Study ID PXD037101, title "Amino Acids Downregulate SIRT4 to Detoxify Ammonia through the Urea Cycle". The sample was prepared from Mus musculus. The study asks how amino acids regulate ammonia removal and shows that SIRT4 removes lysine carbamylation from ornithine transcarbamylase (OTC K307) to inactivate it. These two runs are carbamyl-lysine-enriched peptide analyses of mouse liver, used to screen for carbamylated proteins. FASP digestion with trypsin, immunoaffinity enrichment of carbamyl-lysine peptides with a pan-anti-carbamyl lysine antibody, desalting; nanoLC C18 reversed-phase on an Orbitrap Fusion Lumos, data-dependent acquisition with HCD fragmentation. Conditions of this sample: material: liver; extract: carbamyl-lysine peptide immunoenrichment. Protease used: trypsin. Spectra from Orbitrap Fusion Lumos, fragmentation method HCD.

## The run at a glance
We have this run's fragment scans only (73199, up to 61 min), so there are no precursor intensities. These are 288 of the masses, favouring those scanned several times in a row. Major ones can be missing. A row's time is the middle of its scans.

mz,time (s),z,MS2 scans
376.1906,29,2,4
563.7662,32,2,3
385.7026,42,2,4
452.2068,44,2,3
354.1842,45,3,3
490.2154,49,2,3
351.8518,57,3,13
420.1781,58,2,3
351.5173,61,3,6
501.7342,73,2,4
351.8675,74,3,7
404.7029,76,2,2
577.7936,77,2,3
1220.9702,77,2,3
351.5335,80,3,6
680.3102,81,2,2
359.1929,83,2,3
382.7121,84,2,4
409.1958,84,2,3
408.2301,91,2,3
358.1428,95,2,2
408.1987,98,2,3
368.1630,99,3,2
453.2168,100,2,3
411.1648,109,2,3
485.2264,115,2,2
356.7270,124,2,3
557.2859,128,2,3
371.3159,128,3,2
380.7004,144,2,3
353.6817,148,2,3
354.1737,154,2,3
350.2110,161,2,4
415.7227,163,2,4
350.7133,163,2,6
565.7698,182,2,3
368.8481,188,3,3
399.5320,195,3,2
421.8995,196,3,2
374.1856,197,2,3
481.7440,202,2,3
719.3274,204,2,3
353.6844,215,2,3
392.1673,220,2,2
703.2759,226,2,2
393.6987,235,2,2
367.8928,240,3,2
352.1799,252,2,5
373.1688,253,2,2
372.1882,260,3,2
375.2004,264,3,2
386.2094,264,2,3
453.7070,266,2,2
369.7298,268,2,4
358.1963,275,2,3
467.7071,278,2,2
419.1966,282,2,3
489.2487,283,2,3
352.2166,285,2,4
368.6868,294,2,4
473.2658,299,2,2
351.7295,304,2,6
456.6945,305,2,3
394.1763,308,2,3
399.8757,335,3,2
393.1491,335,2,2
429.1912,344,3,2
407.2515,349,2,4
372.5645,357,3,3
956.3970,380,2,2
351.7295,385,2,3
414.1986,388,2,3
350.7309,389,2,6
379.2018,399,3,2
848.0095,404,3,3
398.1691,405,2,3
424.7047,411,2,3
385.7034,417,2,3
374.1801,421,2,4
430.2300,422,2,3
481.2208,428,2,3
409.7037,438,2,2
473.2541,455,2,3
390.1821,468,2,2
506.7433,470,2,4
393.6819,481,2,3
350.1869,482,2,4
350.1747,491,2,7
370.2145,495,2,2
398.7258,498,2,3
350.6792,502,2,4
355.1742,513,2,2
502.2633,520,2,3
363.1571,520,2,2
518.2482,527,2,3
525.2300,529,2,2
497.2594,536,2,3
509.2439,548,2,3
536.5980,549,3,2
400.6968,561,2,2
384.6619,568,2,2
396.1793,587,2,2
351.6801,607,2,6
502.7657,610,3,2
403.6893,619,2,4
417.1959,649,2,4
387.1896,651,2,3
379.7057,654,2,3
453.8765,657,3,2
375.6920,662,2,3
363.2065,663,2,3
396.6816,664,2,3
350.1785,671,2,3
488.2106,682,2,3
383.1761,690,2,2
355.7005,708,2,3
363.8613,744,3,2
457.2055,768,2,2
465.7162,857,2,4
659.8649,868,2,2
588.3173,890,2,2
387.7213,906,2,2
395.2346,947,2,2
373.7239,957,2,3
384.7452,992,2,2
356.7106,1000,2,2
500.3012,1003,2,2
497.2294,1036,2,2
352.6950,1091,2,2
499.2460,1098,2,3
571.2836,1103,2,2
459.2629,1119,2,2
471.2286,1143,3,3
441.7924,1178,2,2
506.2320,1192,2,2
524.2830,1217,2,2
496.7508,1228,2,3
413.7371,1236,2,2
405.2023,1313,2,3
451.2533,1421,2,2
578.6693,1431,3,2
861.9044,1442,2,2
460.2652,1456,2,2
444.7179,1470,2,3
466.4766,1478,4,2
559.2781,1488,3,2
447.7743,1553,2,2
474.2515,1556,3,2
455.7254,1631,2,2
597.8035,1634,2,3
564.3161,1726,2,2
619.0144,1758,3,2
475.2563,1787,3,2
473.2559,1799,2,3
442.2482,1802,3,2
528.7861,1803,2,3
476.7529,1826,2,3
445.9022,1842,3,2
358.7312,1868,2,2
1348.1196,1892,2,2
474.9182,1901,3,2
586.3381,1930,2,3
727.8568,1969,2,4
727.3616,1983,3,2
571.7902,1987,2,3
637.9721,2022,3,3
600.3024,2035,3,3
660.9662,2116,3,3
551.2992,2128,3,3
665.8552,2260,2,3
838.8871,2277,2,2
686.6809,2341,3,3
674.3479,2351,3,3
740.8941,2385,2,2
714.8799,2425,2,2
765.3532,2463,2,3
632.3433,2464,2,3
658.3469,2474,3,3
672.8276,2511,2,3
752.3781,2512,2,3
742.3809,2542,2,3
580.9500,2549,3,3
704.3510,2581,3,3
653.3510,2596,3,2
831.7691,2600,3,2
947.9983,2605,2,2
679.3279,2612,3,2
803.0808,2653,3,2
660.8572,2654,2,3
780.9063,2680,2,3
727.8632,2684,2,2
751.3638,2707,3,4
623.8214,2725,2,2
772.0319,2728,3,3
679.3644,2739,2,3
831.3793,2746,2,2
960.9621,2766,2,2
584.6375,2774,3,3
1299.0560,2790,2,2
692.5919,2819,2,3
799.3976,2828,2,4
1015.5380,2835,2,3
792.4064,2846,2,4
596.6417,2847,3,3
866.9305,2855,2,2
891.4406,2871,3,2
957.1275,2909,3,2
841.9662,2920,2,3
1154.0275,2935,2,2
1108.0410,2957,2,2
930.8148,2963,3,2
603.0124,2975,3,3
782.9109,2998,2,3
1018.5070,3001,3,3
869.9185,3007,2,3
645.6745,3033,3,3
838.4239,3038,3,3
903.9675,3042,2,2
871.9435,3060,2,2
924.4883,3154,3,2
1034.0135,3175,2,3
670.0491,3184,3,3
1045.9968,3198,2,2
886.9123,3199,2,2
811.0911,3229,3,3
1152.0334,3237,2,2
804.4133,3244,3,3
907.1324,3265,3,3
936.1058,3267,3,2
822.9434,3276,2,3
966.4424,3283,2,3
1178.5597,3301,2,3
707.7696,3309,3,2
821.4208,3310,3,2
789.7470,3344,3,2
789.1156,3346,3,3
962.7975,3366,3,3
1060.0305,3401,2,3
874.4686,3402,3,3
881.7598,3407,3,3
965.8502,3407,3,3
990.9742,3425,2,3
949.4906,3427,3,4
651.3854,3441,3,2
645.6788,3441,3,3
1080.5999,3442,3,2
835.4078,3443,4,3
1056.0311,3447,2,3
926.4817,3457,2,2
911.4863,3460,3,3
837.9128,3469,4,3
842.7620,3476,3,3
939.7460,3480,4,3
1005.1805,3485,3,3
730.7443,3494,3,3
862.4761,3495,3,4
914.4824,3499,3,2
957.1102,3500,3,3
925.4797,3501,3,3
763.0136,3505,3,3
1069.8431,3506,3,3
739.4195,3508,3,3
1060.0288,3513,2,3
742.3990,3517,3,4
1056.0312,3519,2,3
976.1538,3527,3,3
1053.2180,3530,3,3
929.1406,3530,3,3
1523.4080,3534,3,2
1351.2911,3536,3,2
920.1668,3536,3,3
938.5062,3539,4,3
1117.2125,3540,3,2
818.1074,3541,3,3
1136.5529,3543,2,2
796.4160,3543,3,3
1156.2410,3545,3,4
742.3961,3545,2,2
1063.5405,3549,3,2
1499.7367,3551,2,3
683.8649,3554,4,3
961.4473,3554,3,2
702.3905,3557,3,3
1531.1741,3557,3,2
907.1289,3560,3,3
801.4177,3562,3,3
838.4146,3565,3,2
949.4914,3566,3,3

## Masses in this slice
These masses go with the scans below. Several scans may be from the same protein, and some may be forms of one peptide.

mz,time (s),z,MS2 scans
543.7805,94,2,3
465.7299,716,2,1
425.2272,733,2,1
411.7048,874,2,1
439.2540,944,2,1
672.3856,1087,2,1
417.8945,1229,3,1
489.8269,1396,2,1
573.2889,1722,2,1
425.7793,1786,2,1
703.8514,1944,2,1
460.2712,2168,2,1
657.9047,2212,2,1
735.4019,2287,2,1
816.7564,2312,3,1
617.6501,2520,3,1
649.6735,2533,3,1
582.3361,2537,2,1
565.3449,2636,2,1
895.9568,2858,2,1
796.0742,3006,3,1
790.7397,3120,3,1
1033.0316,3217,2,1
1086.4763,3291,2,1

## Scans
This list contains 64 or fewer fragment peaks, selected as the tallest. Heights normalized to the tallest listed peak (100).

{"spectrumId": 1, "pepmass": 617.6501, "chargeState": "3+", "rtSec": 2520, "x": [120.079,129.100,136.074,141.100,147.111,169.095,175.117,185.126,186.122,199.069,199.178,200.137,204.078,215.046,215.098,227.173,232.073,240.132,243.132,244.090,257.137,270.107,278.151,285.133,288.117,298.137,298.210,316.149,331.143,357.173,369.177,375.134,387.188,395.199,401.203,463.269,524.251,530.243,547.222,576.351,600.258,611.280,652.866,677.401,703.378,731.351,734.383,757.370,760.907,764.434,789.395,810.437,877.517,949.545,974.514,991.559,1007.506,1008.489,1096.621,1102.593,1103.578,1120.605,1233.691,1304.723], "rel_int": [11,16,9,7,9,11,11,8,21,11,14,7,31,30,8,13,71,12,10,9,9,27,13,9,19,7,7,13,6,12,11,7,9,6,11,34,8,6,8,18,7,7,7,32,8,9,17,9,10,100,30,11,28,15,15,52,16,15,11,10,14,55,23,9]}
What each peak is: y6 764.434, b2 232.073, y9 1120.605, y8 991.559, y3 463.269, y5 677.401, a2 204.078, y7 877.517, int DTA-18 270.107, y10 1233.691, int DTA 288.117, y4 576.351, y9-17 1103.578, y2 278.151, int VDT 316.149, int DTAL 401.203, y14^2 810.437, y13^2 760.907, int LE 243.132, y9-18 1102.593, y11 1304.723, int VDTA 387.188, y1 147.111, y12^2 703.378, b5 547.222, int VDT-18 298.137, int C(+57.02)VD 375.134, y11^2 652.866, b3 331.143
Sequences that fit: {"AC(+57.02)VDTALENLSTLK(+57.02)MK": "90%"}
Protein: Fatty acid synthase (Fasn, P19096)

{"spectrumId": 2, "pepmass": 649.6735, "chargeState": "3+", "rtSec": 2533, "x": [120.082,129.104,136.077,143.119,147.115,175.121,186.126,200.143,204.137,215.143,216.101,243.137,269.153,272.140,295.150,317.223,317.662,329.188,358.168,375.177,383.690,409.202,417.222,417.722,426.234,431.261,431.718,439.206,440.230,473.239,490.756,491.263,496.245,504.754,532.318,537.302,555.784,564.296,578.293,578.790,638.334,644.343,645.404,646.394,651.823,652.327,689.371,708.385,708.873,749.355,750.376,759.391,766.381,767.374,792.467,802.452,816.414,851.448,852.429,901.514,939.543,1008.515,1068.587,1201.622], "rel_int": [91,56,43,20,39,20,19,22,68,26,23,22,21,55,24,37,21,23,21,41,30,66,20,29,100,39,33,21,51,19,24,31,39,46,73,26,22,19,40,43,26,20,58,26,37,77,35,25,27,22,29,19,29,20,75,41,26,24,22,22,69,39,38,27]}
What each peak is: imm(F) 120.082, b5 652.327, y7 792.467, y5 532.318, y8 939.543, y2 204.137, b3 409.202, y6 645.404, y1-18 129.104, b2 272.140, b7^2 440.230, b8^2 504.754, b9^2+i 578.790, b6-17^2 375.177, b9^2 578.293, b8-17^2 496.245, y1 147.115, y9 1068.587, y3 317.223, b10^2 651.823, b7-17^2 431.718, b6^2 383.690, b12-17^2 750.376, int LT 215.143, b4 537.302, int FF 295.150, int TN 216.101, int LTN 329.188, int LE 243.137, b4^2 269.153, b5-18^2 317.662, y2-18 186.126
Sequences that fit: {"RDHKDNLEFFLTNLGK": "99%"}
Protein: Fatty acid synthase (Fasn, P19096)

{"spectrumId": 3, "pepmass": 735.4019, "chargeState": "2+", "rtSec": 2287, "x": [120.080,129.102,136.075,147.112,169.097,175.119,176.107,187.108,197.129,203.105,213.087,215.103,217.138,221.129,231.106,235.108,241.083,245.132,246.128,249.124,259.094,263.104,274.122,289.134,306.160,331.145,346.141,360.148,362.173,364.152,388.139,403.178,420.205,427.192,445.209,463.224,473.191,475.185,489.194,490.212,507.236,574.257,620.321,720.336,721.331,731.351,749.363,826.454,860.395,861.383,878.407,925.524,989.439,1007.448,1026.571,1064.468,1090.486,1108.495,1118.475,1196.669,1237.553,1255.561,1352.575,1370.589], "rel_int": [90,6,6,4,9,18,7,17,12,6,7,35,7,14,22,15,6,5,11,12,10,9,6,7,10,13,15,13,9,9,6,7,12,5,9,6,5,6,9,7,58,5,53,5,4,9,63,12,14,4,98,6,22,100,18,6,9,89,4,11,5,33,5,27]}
What each peak is: y10 1026.571, y1 175.119, b3 331.145, y8 826.454, y12 1196.669, a2 246.128, y9 925.524, b2 274.122
Sequences that fit: {"C(+57.02)LGITVSGGIHISR": "90%"}
Protein: Fatty acid synthase (Fasn, P19096)
Looks chimeric with: VDFTEEEISNMR, charge 2, m/z 735.33; its peaks: b2 215.103, y2 306.160, b3 362.173, y3 420.205, y4 507.236, y5 620.321, y6 749.363, y7 878.407, y8 1007.448, y9 1108.495, y10 1255.561, y11 1370.589

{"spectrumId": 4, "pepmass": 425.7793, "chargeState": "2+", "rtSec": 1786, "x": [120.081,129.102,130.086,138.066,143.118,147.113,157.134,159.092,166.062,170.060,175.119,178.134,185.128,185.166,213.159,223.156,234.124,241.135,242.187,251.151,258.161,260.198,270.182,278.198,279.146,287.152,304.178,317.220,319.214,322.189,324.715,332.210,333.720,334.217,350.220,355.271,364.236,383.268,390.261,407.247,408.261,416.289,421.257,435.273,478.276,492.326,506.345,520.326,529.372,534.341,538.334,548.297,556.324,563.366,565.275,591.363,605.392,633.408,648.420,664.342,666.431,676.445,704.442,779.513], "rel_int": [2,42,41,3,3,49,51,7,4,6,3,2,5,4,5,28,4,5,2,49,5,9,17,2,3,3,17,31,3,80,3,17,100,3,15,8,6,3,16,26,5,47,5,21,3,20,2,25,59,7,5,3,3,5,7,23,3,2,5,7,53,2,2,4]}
What each peak is: y6^2 333.720, b3 322.189, y5 529.372, y6 666.431, a2 157.134, y1 147.113, int LH 251.151, y4 416.289, y1-18 129.102, y1-17 130.086, y3 317.220, int LH-28 223.156, b6 591.363, b4 435.273, int LVG 270.182, b3-18 304.178, y7^2 390.261, int HLV 350.220, y2 260.198, b5 534.341, int LHL 364.236, b2 185.128, a6 563.366, int LV 213.159, int LV-28 185.166, y7 779.513, int LVGL 383.268, b7 704.442, a5 506.345, y2-18 242.187
Sequences that fit: {"ALHLVGLK": "99%"}
Protein: Fatty acid synthase (Fasn, P19096)

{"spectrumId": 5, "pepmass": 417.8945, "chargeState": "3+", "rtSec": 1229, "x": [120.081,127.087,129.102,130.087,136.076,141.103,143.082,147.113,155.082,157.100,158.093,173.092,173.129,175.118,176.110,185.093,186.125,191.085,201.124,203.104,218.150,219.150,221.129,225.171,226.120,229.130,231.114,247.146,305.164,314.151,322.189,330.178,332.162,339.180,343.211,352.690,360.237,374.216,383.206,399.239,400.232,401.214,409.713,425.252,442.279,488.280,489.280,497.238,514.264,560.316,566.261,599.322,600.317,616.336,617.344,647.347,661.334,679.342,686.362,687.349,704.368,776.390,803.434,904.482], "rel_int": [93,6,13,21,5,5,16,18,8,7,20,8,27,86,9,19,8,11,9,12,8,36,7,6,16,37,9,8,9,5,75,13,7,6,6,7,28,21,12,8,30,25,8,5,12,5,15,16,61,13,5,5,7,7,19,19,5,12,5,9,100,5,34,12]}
What each peak is: y6 704.368, imm(F) 120.081, y1 175.118, b2-18 229.130, a2 219.150, y7 803.434, y2 360.237, int TV-28 173.129, y1-17 158.093, int TT-18 185.093, y5 647.347, y3 489.280, y4 560.316, b3-18 330.178, int TT 203.104, y8 904.482, int TV 201.124, y6-17 687.349, b2 247.146, y6^2 352.690, y2-17 343.211, y6-18 686.362
Sequences that fit: {"VFTTVGSAEK(+57.02)R": "75%", "something unlisted": "25%"}
Protein: Fatty acid synthase (Fasn, P19096), if the peptide is right

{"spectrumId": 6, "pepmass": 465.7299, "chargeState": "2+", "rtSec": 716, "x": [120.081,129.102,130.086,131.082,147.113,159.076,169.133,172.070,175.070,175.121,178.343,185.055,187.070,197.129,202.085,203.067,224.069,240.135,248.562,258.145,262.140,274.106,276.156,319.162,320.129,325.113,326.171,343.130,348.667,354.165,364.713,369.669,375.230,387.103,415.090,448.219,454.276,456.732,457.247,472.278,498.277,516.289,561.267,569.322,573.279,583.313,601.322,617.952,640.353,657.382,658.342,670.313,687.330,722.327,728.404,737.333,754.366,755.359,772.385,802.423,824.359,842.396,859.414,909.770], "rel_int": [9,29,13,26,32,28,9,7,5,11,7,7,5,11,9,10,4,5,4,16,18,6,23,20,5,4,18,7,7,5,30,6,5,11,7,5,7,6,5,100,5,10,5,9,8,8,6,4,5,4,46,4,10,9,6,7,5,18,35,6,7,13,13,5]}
What each peak is: y4 472.278, y6 658.342, y7 772.385, y1 147.113, y1-18 129.102, b2 159.076, a2 131.082, y2 276.156, y7-17 755.359, int EPV 326.171, y2-18 258.145, y8-17 842.396, y1-17 130.086, y8 859.414, int PV 197.129, int SN 202.085, int PV-28 169.133, y5-18 583.313, y5 601.322, p-18^2 456.732, y7-18 754.366, int GE 187.070, y3 375.230
Sequences that fit: {"ASNGEPVEK": "99%"}
Protein: Migration and invasion enhancer 1 (Mien1, Q9CQ86)

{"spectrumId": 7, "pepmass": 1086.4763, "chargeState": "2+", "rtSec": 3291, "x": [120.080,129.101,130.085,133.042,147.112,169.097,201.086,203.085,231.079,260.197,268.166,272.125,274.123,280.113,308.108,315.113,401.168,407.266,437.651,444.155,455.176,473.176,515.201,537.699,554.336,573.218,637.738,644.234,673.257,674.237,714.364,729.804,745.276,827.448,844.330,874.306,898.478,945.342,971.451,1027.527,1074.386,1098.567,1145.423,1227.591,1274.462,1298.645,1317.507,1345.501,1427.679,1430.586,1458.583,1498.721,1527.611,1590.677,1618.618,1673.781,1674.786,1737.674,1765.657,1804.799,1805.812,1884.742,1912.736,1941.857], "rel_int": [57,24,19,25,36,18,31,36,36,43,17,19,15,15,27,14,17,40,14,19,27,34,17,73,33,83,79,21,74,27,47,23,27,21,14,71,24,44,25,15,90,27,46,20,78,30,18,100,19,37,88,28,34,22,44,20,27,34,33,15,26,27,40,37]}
What each peak is: b13 1345.501, b10 1074.386, b14 1458.583, b12 1274.462, b8 874.306, imm(F) 120.080, y5 714.364, b11 1145.423, b15 1618.618, b9 945.342, y2 260.197, b17 1912.736, y3 407.266, y17 1941.857, a14 1430.586, a2 203.085, b2 231.079, y1 147.112, y4 554.336, int EA 201.086, y11 1298.645, y13 1498.721, int C(+57.02)F 308.108, int C(+57.02)FF 455.176, y9 1098.567, imm(C(cam)) 133.042, y17^2 971.451, y1-18 129.101, y7 898.478, int PGC(+57.02)EAE 644.234, y6 827.448, y1-17 130.085, y12 1427.679, int PGC(+57.02)E 444.155, int AEA 272.125, a13 1317.507, int EAEA 401.168, int C(+57.02)F-28 280.113, int LC(+57.02) 274.123, y8 1027.527, int PGC(+57.02) 315.113
Sequences that fit: {"M(+15.99)T(-18.01)PGC(+57.02)EAEAEAEALC(+57.02)FFIK": "85%", "something unlisted": "15%"}
Protein: Fatty acid synthase (Fasn, P19096)

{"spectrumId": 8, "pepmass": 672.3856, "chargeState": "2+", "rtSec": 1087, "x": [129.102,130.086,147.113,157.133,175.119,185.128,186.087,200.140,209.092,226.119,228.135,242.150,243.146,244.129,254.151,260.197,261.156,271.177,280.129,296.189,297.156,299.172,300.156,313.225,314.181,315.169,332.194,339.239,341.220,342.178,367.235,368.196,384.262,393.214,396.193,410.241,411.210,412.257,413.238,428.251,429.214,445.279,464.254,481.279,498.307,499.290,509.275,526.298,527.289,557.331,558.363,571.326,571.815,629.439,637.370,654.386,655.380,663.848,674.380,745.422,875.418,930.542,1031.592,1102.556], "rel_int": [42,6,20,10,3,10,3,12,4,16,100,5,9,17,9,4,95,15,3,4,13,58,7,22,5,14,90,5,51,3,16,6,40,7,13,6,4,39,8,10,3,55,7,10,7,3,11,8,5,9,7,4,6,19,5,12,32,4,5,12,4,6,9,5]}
What each peak is: y4 445.279, y1-18 129.102, y1 147.113, y7 745.422, y4-17 428.251, b2 185.128, a2 157.133, y9 1031.592, y10-17^2 571.815, y8 930.542, y1-17 130.086, y6 674.380, y10-18^2 571.326, y2 260.197
Sequences that fit: {"ALQTK(+57.02)ATQQGLK": "40%", "something unlisted": "60%"}
Protein: Fatty acid synthase (Fasn, P19096), if the peptide is right

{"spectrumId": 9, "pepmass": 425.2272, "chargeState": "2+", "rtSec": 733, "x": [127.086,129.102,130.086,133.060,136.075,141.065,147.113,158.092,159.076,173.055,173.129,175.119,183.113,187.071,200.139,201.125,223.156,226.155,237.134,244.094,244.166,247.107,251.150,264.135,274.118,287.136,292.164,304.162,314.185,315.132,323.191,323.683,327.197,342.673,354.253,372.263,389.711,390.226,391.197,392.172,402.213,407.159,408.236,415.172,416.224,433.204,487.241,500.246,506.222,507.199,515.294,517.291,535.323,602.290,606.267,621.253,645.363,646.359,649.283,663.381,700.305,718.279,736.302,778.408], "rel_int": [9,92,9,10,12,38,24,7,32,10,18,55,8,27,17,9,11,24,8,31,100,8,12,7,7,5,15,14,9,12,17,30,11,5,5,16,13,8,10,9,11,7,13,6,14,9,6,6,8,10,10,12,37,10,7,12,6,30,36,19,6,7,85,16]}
What each peak is: y2 244.166, y1-18 129.102, y4 535.323, a2 159.076, y5-17 646.359, y5-17^2 323.683, b2 187.071, y2-18 226.155, y1 147.113, y5 663.381, y6 778.408, y3 372.263, p-18^2 416.224, y6^2 389.711, imm(Y) 136.075, b3 315.132, y1-17 130.086, a3 287.136
Sequences that fit: {"ADQYKPK": "99%"}
Protein: Fatty acid synthase (Fasn, P19096)

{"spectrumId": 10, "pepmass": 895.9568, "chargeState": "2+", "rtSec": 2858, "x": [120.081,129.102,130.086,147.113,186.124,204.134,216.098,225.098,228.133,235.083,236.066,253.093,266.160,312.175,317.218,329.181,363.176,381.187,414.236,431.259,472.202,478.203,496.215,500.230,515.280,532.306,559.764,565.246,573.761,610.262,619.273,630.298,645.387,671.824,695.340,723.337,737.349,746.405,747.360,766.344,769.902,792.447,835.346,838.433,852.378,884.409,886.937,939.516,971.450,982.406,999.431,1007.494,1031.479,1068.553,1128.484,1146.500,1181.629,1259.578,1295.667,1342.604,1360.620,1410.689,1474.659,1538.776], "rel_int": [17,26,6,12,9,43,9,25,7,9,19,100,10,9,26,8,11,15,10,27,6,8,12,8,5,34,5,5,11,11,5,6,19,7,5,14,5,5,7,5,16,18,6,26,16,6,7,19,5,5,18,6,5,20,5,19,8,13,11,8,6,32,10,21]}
Compared with scan 2, this peptide measures about 156.10 Da lighter. Shared peaks include scan 2's y1, y2, y3 and y5. Moved by the same mass, divided by the ion's charge: scan 2's b5 to 496.215 (b4 here), b10^2 to 573.761 (b9^2 here).
What each peak is: b2 253.093, y2 204.134, y5 532.306, y4 431.259, y14^2 838.433, y3 317.218, y1-18 129.102, a2 225.098, y9 1068.553, y6 645.387, y8 939.516, b9 1146.500, b8 999.431, y7 792.447, imm(F) 120.081, b7 852.378, y13^2 769.902, b3 381.187, b6 723.337, b10 1259.578, b4 496.215, y1 147.113, y11 1295.667, b5 610.262, b3-18 363.176, b9^2 573.761, int HK 266.160, b12 1474.659, y4-17 414.236, b2-18 235.083, int TN 216.098, y2-18 186.124, y10 1181.629, int LTN 329.181, b8^2 500.230, b4-18 478.203, p-18^2 886.937, b11-18^2 671.824, int NL 228.133, b10^2 630.298, int DNLE 472.202, b11 1360.620, b7-17 835.346, y1-17 130.086, b8-17 982.406, b9-18 1128.484, y5-17 515.280, a6 695.340, a8 971.450, b9-17^2 565.246
Sequences that fit: {"DHKDNLEFFLTNLGK": "99%"}
Protein: Fatty acid synthase (Fasn, P19096)

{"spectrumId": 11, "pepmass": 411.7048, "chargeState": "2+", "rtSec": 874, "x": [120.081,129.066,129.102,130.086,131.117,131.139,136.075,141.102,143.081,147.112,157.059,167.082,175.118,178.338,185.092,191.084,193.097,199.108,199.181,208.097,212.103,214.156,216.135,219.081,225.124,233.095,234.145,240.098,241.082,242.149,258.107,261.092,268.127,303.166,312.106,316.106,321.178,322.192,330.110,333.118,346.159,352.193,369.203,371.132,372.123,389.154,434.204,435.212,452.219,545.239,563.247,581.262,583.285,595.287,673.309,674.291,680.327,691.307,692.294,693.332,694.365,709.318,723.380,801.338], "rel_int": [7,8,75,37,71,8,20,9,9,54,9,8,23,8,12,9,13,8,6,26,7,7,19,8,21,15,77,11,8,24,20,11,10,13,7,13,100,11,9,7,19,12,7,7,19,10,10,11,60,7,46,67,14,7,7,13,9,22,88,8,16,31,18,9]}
What each peak is: y3 321.178, y6-17 692.294, y2 234.145, y1-18 129.102, y5 581.262, y4 452.219, y1 147.112, y5-18 563.247, y1-17 130.086, y6 709.318, b2 242.149, y6-18 691.307, b2-17 225.124, int QE 258.107, y6-18^2 346.159, y2-18 216.135, int EM-28 233.095, y3-18 303.166, int EM 261.092, int QE-18 240.098, y4-18 434.204, int MS-28 191.084, int MS 219.081, a2 214.156
Sequences that fit: {"LQEMSSK": "99%"}
Protein: Fatty acid synthase (Fasn, P19096)

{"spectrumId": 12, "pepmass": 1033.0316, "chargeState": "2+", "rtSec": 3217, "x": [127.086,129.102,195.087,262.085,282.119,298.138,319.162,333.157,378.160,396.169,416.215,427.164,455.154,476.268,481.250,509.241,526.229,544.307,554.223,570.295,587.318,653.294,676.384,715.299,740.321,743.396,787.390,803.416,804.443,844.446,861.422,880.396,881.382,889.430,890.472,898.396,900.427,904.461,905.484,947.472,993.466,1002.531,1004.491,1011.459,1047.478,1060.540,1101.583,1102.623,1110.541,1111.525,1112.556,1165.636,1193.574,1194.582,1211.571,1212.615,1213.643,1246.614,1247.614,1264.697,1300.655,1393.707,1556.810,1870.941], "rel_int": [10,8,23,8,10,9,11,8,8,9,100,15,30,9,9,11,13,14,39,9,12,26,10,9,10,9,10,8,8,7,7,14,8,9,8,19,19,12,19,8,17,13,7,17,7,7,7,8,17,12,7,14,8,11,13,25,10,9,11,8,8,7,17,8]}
What each peak is: b2 195.087, b8 900.427, y8 905.484, y13 1556.810, y10 1165.636, b5 509.241, b3 282.119, y6 676.384, y4 476.268, a5 481.250, b4 396.169, y16 1870.941, y11 1264.697, y7 804.443, y1-18 129.102, b9 1047.478
Sequences that fit: {"GHSNIYEVFLTQTVDTLK": "99%"}
Protein: Ubiquitin-like protein ISG15 (Isg15, Q64339)

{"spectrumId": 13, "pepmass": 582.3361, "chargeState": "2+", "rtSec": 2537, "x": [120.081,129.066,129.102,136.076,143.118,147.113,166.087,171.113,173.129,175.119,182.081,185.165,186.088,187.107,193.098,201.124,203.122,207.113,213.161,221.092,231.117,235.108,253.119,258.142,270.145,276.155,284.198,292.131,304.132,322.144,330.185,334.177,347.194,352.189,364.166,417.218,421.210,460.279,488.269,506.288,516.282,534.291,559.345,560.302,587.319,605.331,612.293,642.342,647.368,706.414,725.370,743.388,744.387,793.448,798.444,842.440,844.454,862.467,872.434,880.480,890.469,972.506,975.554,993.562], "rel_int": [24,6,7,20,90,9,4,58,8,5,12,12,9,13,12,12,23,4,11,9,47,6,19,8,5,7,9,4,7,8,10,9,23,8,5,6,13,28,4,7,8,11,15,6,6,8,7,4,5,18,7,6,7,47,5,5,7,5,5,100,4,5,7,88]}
What each peak is: y8 880.480, a2 143.118, y9 993.562, b2 171.113, y7 793.448, y4 460.279, imm(F) 120.081, y3 347.194, y6 706.414, y5 559.345, int SSFV 421.210, int LS 201.124, int VL-28 185.165, int VL 213.161, int SFV 334.177, b3 284.198, y1 147.113, int LS-28 173.129, b6 605.331, y2-18 258.142, y2 276.155, y1-18 129.102, y9-18 975.554, b6-18 587.319, int SF 235.108, y8-18 862.467, int SF-28 207.113
Sequences that fit: {"AVLSSFVLAEK": "99%"}
Protein: Fatty acid synthase (Fasn, P19096)

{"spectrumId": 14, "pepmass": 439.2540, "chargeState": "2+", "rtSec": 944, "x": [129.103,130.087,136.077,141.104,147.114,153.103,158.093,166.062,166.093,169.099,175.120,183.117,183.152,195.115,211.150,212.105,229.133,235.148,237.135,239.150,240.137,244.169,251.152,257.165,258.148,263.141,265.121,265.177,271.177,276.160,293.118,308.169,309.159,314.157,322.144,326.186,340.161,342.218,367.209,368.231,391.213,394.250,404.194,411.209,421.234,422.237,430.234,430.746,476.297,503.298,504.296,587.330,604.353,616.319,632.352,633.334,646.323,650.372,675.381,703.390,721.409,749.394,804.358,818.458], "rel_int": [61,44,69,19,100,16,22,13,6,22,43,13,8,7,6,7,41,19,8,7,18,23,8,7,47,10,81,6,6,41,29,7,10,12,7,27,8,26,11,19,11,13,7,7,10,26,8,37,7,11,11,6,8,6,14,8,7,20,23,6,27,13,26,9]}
What each peak is: imm(Y) 136.077, y1 175.120, y2-17 229.133, p-17^2 430.746, y6 721.409, y1-17 158.093, y5 650.372, b5 632.352, b4 504.296, b3 391.213, y5-17 633.334, b5-17^2 308.169, b6 703.390
Sequences that fit: {"RAYLQAR": "99%"}
Protein: Fatty acid synthase (Fasn, P19096)

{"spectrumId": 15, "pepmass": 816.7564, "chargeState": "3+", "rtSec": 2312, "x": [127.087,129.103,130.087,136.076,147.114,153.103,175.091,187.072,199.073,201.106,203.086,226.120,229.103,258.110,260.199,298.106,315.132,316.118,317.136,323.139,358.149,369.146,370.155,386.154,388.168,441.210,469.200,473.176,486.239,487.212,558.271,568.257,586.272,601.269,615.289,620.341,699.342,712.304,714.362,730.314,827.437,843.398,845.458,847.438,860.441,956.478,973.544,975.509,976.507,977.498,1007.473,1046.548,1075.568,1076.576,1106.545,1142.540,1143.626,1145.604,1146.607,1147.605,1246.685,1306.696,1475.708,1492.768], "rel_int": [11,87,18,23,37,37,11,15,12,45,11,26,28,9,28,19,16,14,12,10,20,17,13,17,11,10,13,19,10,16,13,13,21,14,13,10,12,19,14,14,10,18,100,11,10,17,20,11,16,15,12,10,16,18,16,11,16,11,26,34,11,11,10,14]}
What each peak is: y7 845.458, y1-18 129.103, a2 201.106, y1 147.114, y2 260.199, b2 229.103, int PQ 226.120, imm(Y) 136.076, b3 358.149, y8 973.544, b6-18 712.304, b4 473.176, y1-17 130.087, b7 843.398, int PQC(+57.02) 386.154, b8 956.478, int GE 187.072, y13 1492.768, b6 730.314, b5 601.269, b10 1142.540, y11 1306.696, y5 620.341, y7-18 827.437, b13 1475.708
Sequences that fit: {"PMEDKELLGEYGLKPQC(+57.02)TVIK": "99%"}
Protein: Ubiquitin-like protein ISG15 (Isg15, Q64339)

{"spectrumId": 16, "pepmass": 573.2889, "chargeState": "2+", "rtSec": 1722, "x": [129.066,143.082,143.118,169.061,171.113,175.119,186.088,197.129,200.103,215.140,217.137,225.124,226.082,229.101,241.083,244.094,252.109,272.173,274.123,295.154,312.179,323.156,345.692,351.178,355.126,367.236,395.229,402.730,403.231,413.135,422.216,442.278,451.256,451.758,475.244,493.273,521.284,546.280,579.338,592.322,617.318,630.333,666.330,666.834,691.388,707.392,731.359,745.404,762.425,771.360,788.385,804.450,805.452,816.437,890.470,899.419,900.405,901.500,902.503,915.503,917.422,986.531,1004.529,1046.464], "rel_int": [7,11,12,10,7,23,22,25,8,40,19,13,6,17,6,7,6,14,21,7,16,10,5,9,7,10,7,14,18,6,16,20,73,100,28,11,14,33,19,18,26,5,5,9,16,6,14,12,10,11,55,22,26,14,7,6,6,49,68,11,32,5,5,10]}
What each peak is: y8^2 451.256, y8 901.500, y1 175.119, y7 804.450, y4 442.278, y5 579.338, y2 272.173, y7^2 402.730, y6 707.392, y6-17^2 345.692, int PPQHGL 630.333
Sequences that fit: {"EDPPQHGLPR": "99%"}
Protein: Fatty acid synthase (Fasn, P19096)

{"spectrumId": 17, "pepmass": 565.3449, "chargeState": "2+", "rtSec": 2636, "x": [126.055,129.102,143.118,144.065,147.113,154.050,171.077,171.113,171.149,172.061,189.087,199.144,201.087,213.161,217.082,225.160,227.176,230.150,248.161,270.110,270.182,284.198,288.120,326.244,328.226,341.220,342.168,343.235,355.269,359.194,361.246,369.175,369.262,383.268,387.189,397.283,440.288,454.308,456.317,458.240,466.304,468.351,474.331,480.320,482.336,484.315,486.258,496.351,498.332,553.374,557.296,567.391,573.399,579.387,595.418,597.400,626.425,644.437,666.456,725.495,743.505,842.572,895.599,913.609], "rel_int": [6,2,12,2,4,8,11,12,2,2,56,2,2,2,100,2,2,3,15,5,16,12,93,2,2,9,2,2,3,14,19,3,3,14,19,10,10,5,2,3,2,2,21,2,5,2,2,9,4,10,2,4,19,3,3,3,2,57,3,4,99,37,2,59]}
What each peak is: b2 217.082, y7 743.505, b3 288.120, y9 913.609, y6 644.437, a2 189.087, y8 842.572, y4 474.331, y3 361.246, b4 387.189, y5 573.399, int AVV 270.182, y2 248.161, a4 359.194, int VAVL 383.268, int AV-28 143.118, int AV 171.113, int AVL 284.198, int AVLL 397.283, int AVVA 341.220, b3-18 270.110, y1 147.113, y7-18 725.495, y2-18 230.150, b4-18 369.175, y1-18 129.102, int VV-28 171.149, y9-18 895.599, b5 486.258, b6 557.296, int VLL 326.244, int VL 213.161, int LLT 328.226, int VV 199.144, int EA 201.087, y6-18 626.425, y3-18 343.235, int LL 227.176, y4-18 456.317
Sequences that fit: {"SEAVVAVLLTK": "99%"}
Protein: Fatty acid synthase (Fasn, P19096)

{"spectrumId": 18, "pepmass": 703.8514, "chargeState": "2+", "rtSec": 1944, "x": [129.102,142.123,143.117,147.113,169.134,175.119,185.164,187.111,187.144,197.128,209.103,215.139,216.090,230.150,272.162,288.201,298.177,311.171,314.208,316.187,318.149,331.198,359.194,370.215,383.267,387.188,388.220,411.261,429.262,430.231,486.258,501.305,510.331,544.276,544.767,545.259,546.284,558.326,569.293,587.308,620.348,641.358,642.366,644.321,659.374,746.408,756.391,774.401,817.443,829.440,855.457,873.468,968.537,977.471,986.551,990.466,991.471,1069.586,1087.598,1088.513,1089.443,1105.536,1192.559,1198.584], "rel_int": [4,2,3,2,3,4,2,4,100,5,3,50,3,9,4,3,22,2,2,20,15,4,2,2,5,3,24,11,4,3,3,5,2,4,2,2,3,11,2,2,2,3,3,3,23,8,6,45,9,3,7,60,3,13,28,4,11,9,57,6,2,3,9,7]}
What each peak is: a2 187.144, b2 215.139, y5 659.374, y8 977.471, y7 817.443, y10 1192.559, y6 746.408, y9-17 1088.513, b2-18 197.128, b9 990.466, int ASL 272.162, y1 175.119, y2 288.201, y5-18 641.358, y4 546.284, y9 1105.536, b4 430.231
Sequences that fit: {"LTSQC(+57.02)ASLEELR": "99%"}
Protein: Protein adenylyltransferase SelO, mitochondrial (Selenoo, Q9DBC0)

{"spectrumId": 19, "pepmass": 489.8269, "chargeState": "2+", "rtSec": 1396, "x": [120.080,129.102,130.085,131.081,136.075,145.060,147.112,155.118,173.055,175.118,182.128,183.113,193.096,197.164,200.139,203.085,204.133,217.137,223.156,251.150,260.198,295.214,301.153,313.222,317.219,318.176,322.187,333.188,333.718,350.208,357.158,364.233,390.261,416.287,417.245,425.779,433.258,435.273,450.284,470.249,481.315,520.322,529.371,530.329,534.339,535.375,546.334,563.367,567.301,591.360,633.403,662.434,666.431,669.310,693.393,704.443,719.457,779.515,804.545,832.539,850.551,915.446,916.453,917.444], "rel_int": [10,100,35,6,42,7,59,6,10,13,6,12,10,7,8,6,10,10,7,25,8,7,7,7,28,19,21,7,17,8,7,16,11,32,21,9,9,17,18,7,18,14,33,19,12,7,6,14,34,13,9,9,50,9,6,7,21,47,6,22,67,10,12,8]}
Relative to scan 4, the neutral mass is about 128.10 Da heavier. Shared peaks include scan 4's y2, y3, y4, y5, y6, y6^2, y7 and y7^2. Shifted by that mass: that scan's b2 to 313.222 (b3 here), b3 to 450.284 (b4 here), b4 to 563.367 (b5 here), b5 to 662.434 (b6 here), b6 to 719.457 (b7 here).
What each peak is: y1-18 129.102, y8 850.551, y1 147.112, y6 666.431, y7 779.515, y1-17 130.085, y5 529.371, y4 416.287, y3 317.219, int LH 251.150, b8 832.539, b7 719.457, int ALH 322.187, p-17^2 481.315, b4 450.284, int ALHL 435.273, y6^2 333.718, int LHL 364.233, b5 563.367, b2-17 183.113, y7^2 390.261, y8^2 425.779, b6 662.434, b4-17 433.258, b2 200.139, y2 260.198, int LH-28 223.156, b3-18 295.214, b3 313.222, a5 535.375, b2-18 182.128, b5-17 546.334, a8 804.545
Sequences that fit: {"KALHLVGLK": "99%"}
Protein: Fatty acid synthase (Fasn, P19096)
Looks chimeric with: DGGGYIVNGK, charge 2, m/z 490.25; its peaks: b2 173.055, y2 204.133, y3 318.176, y4 417.245, y5 530.329, y6 693.393

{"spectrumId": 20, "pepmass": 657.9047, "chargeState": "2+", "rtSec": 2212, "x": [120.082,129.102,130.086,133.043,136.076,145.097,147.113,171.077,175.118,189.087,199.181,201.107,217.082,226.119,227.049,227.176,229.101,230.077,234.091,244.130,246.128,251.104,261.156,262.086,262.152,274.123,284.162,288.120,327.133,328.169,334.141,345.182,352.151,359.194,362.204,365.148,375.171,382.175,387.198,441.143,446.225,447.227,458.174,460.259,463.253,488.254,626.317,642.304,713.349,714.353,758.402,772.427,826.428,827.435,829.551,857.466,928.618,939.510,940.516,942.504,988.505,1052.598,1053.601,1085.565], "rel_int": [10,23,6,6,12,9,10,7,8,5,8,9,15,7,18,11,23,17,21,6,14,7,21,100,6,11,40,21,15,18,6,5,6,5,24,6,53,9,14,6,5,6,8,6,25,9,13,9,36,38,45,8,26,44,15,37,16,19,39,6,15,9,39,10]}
What each peak is: y1-18 129.102, b3 288.120, y8 928.618, b2 217.082, y7 829.551, y1 147.113, y1-17 130.086, a2 189.087
Sequences that fit: {"SEAVVAVLLTK(+57.02)K": "35%", "something unlisted": "65%"}
Protein: Fatty acid synthase (Fasn, P19096), if the peptide is right

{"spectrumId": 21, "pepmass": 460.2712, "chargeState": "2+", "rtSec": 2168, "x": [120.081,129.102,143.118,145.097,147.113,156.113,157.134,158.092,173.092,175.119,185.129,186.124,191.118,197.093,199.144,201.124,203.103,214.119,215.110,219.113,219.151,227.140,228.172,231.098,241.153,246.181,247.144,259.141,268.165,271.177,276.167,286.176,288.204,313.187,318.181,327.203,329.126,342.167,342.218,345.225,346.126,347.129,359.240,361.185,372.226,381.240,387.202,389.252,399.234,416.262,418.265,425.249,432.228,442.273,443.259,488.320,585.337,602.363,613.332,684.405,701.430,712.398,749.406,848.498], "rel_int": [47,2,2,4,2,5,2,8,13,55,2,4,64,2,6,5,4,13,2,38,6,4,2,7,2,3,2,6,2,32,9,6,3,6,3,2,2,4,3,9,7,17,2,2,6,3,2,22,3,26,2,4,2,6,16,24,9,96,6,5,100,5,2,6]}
What each peak is: y6 701.430, y5 602.363, a2 191.118, y1 175.119, imm(F) 120.081, b2 219.113, y4 488.320, y3 389.252, int VN 214.119, y2 276.167, y5-17 585.337, y1-17 158.092, y3-17 372.226, int VNV 313.187, y2-17 259.141, y7 848.498, int FV-28 219.151, y6-17 684.405, int VN-28 186.124, b3 318.181, b4 432.228, int FV 247.144, int NVL 327.203, int FVN 361.185
Sequences that fit: {"AFVNVLTR": "99%"}
Protein: Fatty acid synthase (Fasn, P19096)

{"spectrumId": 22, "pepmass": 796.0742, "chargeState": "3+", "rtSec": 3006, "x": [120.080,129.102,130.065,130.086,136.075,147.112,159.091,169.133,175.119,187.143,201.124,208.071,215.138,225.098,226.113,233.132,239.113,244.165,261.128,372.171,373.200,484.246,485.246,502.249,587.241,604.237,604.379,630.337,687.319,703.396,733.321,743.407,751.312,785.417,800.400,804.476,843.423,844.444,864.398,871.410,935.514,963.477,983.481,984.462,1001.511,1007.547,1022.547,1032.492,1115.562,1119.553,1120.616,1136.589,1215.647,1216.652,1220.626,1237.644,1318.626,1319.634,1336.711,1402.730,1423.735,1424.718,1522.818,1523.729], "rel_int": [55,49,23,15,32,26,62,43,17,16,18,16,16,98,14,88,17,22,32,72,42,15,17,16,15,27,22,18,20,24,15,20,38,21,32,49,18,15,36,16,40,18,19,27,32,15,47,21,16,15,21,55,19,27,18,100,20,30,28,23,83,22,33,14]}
What each peak is: y11 1237.644, a2 233.132, y13 1423.735, imm(F) 120.080, y10 1136.589, y7 804.476, y1-18 129.102, y9 1022.547, y8 935.514, b7 751.312, b8 864.398, y14 1522.818, b2 261.128, y12 1336.711, b6 604.237, y1 147.112, b10-18 1032.492, y11-17 1220.626, int VT 201.124, b9 963.477, y1-17 130.086, y10-17 1119.553
Sequences that fit: {"M(+15.99)LGGNDFLVSVTNSMTVSELKK": "99%"}
Protein: Ubiquitin-like protein ISG15 (Isg15, Q64339)

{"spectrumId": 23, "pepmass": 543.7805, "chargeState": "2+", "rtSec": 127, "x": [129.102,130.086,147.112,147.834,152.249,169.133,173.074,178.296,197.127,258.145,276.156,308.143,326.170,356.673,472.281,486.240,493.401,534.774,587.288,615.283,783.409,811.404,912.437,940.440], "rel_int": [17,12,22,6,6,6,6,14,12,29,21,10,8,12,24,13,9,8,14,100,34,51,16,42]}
Relative to scan 6, this peptide measures about 156.10 Da heavier. Shared peaks include that scan's y1, y2 and y4.
What each peak is: b6 615.283, b8 811.404, b9 940.440, a8 783.409, y2-18 258.145, y4 472.281, y1 147.112, y2 276.156, y1-18 129.102, y9-18 912.437, a6 587.288, b5 486.240, b7^2 356.673, int PV 197.127, y1-17 130.086, b6^2 308.143, p-18^2 534.774, int EPV 326.170, int PV-28 169.133
Sequences that fit: {"RASNGEPVEK": "98%"}
Protein: Migration and invasion enhancer 1 (Mien1, Q9CQ86)

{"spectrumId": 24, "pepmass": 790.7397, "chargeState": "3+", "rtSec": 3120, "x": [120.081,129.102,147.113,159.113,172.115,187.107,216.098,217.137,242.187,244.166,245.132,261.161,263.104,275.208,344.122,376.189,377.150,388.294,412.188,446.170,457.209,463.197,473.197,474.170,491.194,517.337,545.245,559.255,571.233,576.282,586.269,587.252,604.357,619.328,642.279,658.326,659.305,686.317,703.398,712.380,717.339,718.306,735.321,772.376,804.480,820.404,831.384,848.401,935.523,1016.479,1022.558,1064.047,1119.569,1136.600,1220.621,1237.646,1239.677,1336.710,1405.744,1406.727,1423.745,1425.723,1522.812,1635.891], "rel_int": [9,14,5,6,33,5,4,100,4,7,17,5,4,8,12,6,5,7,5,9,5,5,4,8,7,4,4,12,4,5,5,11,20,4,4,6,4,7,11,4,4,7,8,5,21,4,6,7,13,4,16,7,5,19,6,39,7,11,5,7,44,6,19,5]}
Compared with scan 22, this peptide measures about 16.00 Da lighter. Recurring here: that scan's y7, y8, y9, y10, y11, y12, y13 and y14. Moved by the same mass: scan 22's b7 to 735.321, b8 to 848.401.
What each peak is: a2 217.137, y13 1423.745, y11 1237.646, y7 804.480, y5 604.357, y14 1522.812, y10 1136.600, b2 245.132, y9 1022.558, y1-18 129.102, y8 935.523, int GGND 344.122, y12 1336.710, imm(F) 120.081, b7 735.321, y2 275.208, b8 848.401, y13-17 1406.727, y3 388.294, b8-17 831.384, int DFL 376.189, y11-17 1220.621, int VS-28 159.113, y15 1635.891, int FL 261.161, int VS 187.107, y10-17 1119.569, y1 147.113, y13-18 1405.744, int DF 263.104, b10-18 1016.479, int TN 216.098, int LK 242.187, y13^2 712.380, y11^2 619.328, a8 820.404, y4 517.337
Sequences that fit: {"MLGGNDFLVSVTNSMTVSELKK": "99%"}
Protein: Ubiquitin-like protein ISG15 (Isg15, Q64339)

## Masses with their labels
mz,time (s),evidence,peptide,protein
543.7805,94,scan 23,RASNGEPVEK,Mien1
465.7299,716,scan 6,ASNGEPVEK,Mien1
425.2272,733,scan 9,ADQYKPK,Fasn
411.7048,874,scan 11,LQEMSSK,Fasn
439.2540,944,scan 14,RAYLQAR,Fasn
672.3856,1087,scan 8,ALQTK(+57.02)ATQQGLK (only a guess),"Fasn, if the peptide is right"
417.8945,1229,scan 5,VFTTVGSAEK(+57.02)R (uncertain),"Fasn, if the peptide is right"
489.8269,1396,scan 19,KALHLVGLK,Fasn
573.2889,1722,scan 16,EDPPQHGLPR,Fasn
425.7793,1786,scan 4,ALHLVGLK,Fasn
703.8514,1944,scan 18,LTSQC(+57.02)ASLEELR,Selenoo
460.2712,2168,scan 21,AFVNVLTR,Fasn
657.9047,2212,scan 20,SEAVVAVLLTK(+57.02)K (only a guess),"Fasn, if the peptide is right"
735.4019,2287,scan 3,C(+57.02)LGITVSGGIHISR,Fasn
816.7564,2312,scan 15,PMEDKELLGEYGLKPQC(+57.02)TVIK,Isg15
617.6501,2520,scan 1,AC(+57.02)VDTALENLSTLK(+57.02)MK,Fasn
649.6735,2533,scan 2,RDHKDNLEFFLTNLGK,Fasn
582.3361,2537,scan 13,AVLSSFVLAEK,Fasn
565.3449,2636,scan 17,SEAVVAVLLTK,Fasn
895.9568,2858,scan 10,DHKDNLEFFLTNLGK,Fasn
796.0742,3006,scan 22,M(+15.99)LGGNDFLVSVTNSMTVSELKK,Isg15
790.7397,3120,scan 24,MLGGNDFLVSVTNSMTVSELKK,Isg15
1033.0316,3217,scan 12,GHSNIYEVFLTQTVDTLK,Isg15
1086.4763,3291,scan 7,M(+15.99)T(-18.01)PGC(+57.02)EAEAEAEALC(+57.02)FFIK,Fasn

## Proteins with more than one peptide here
- Scans 1, 2, 3, 4, 7, 9, 10, 11, 13, 14, 16, 17, 19 and 21: 14 peptides of Fatty acid synthase (Fasn, P19096). These scans cover residues 225-235, 787-802, 1084-1097, 1166-1175, 1221-1236, 1378-1386, 1524-1531, 1698-1704, 2097-2107, 2181-2187, 2348-2366 and 2423-2429 of its 2504 residues. Scans 5, 8 and 20 may belong here too.
- Scans 6 and 23: 2 peptides of Migration and invasion enhancer 1 (Mien1, Q9CQ86). These scans cover residues 95-104 of its 115 residues.
- Scans 12, 15, 22 and 24: 3 peptides of Ubiquitin-like protein ISG15 (Isg15, Q64339). These scans cover residues 9-30, 89-106 and 128-148 of its 161 residues.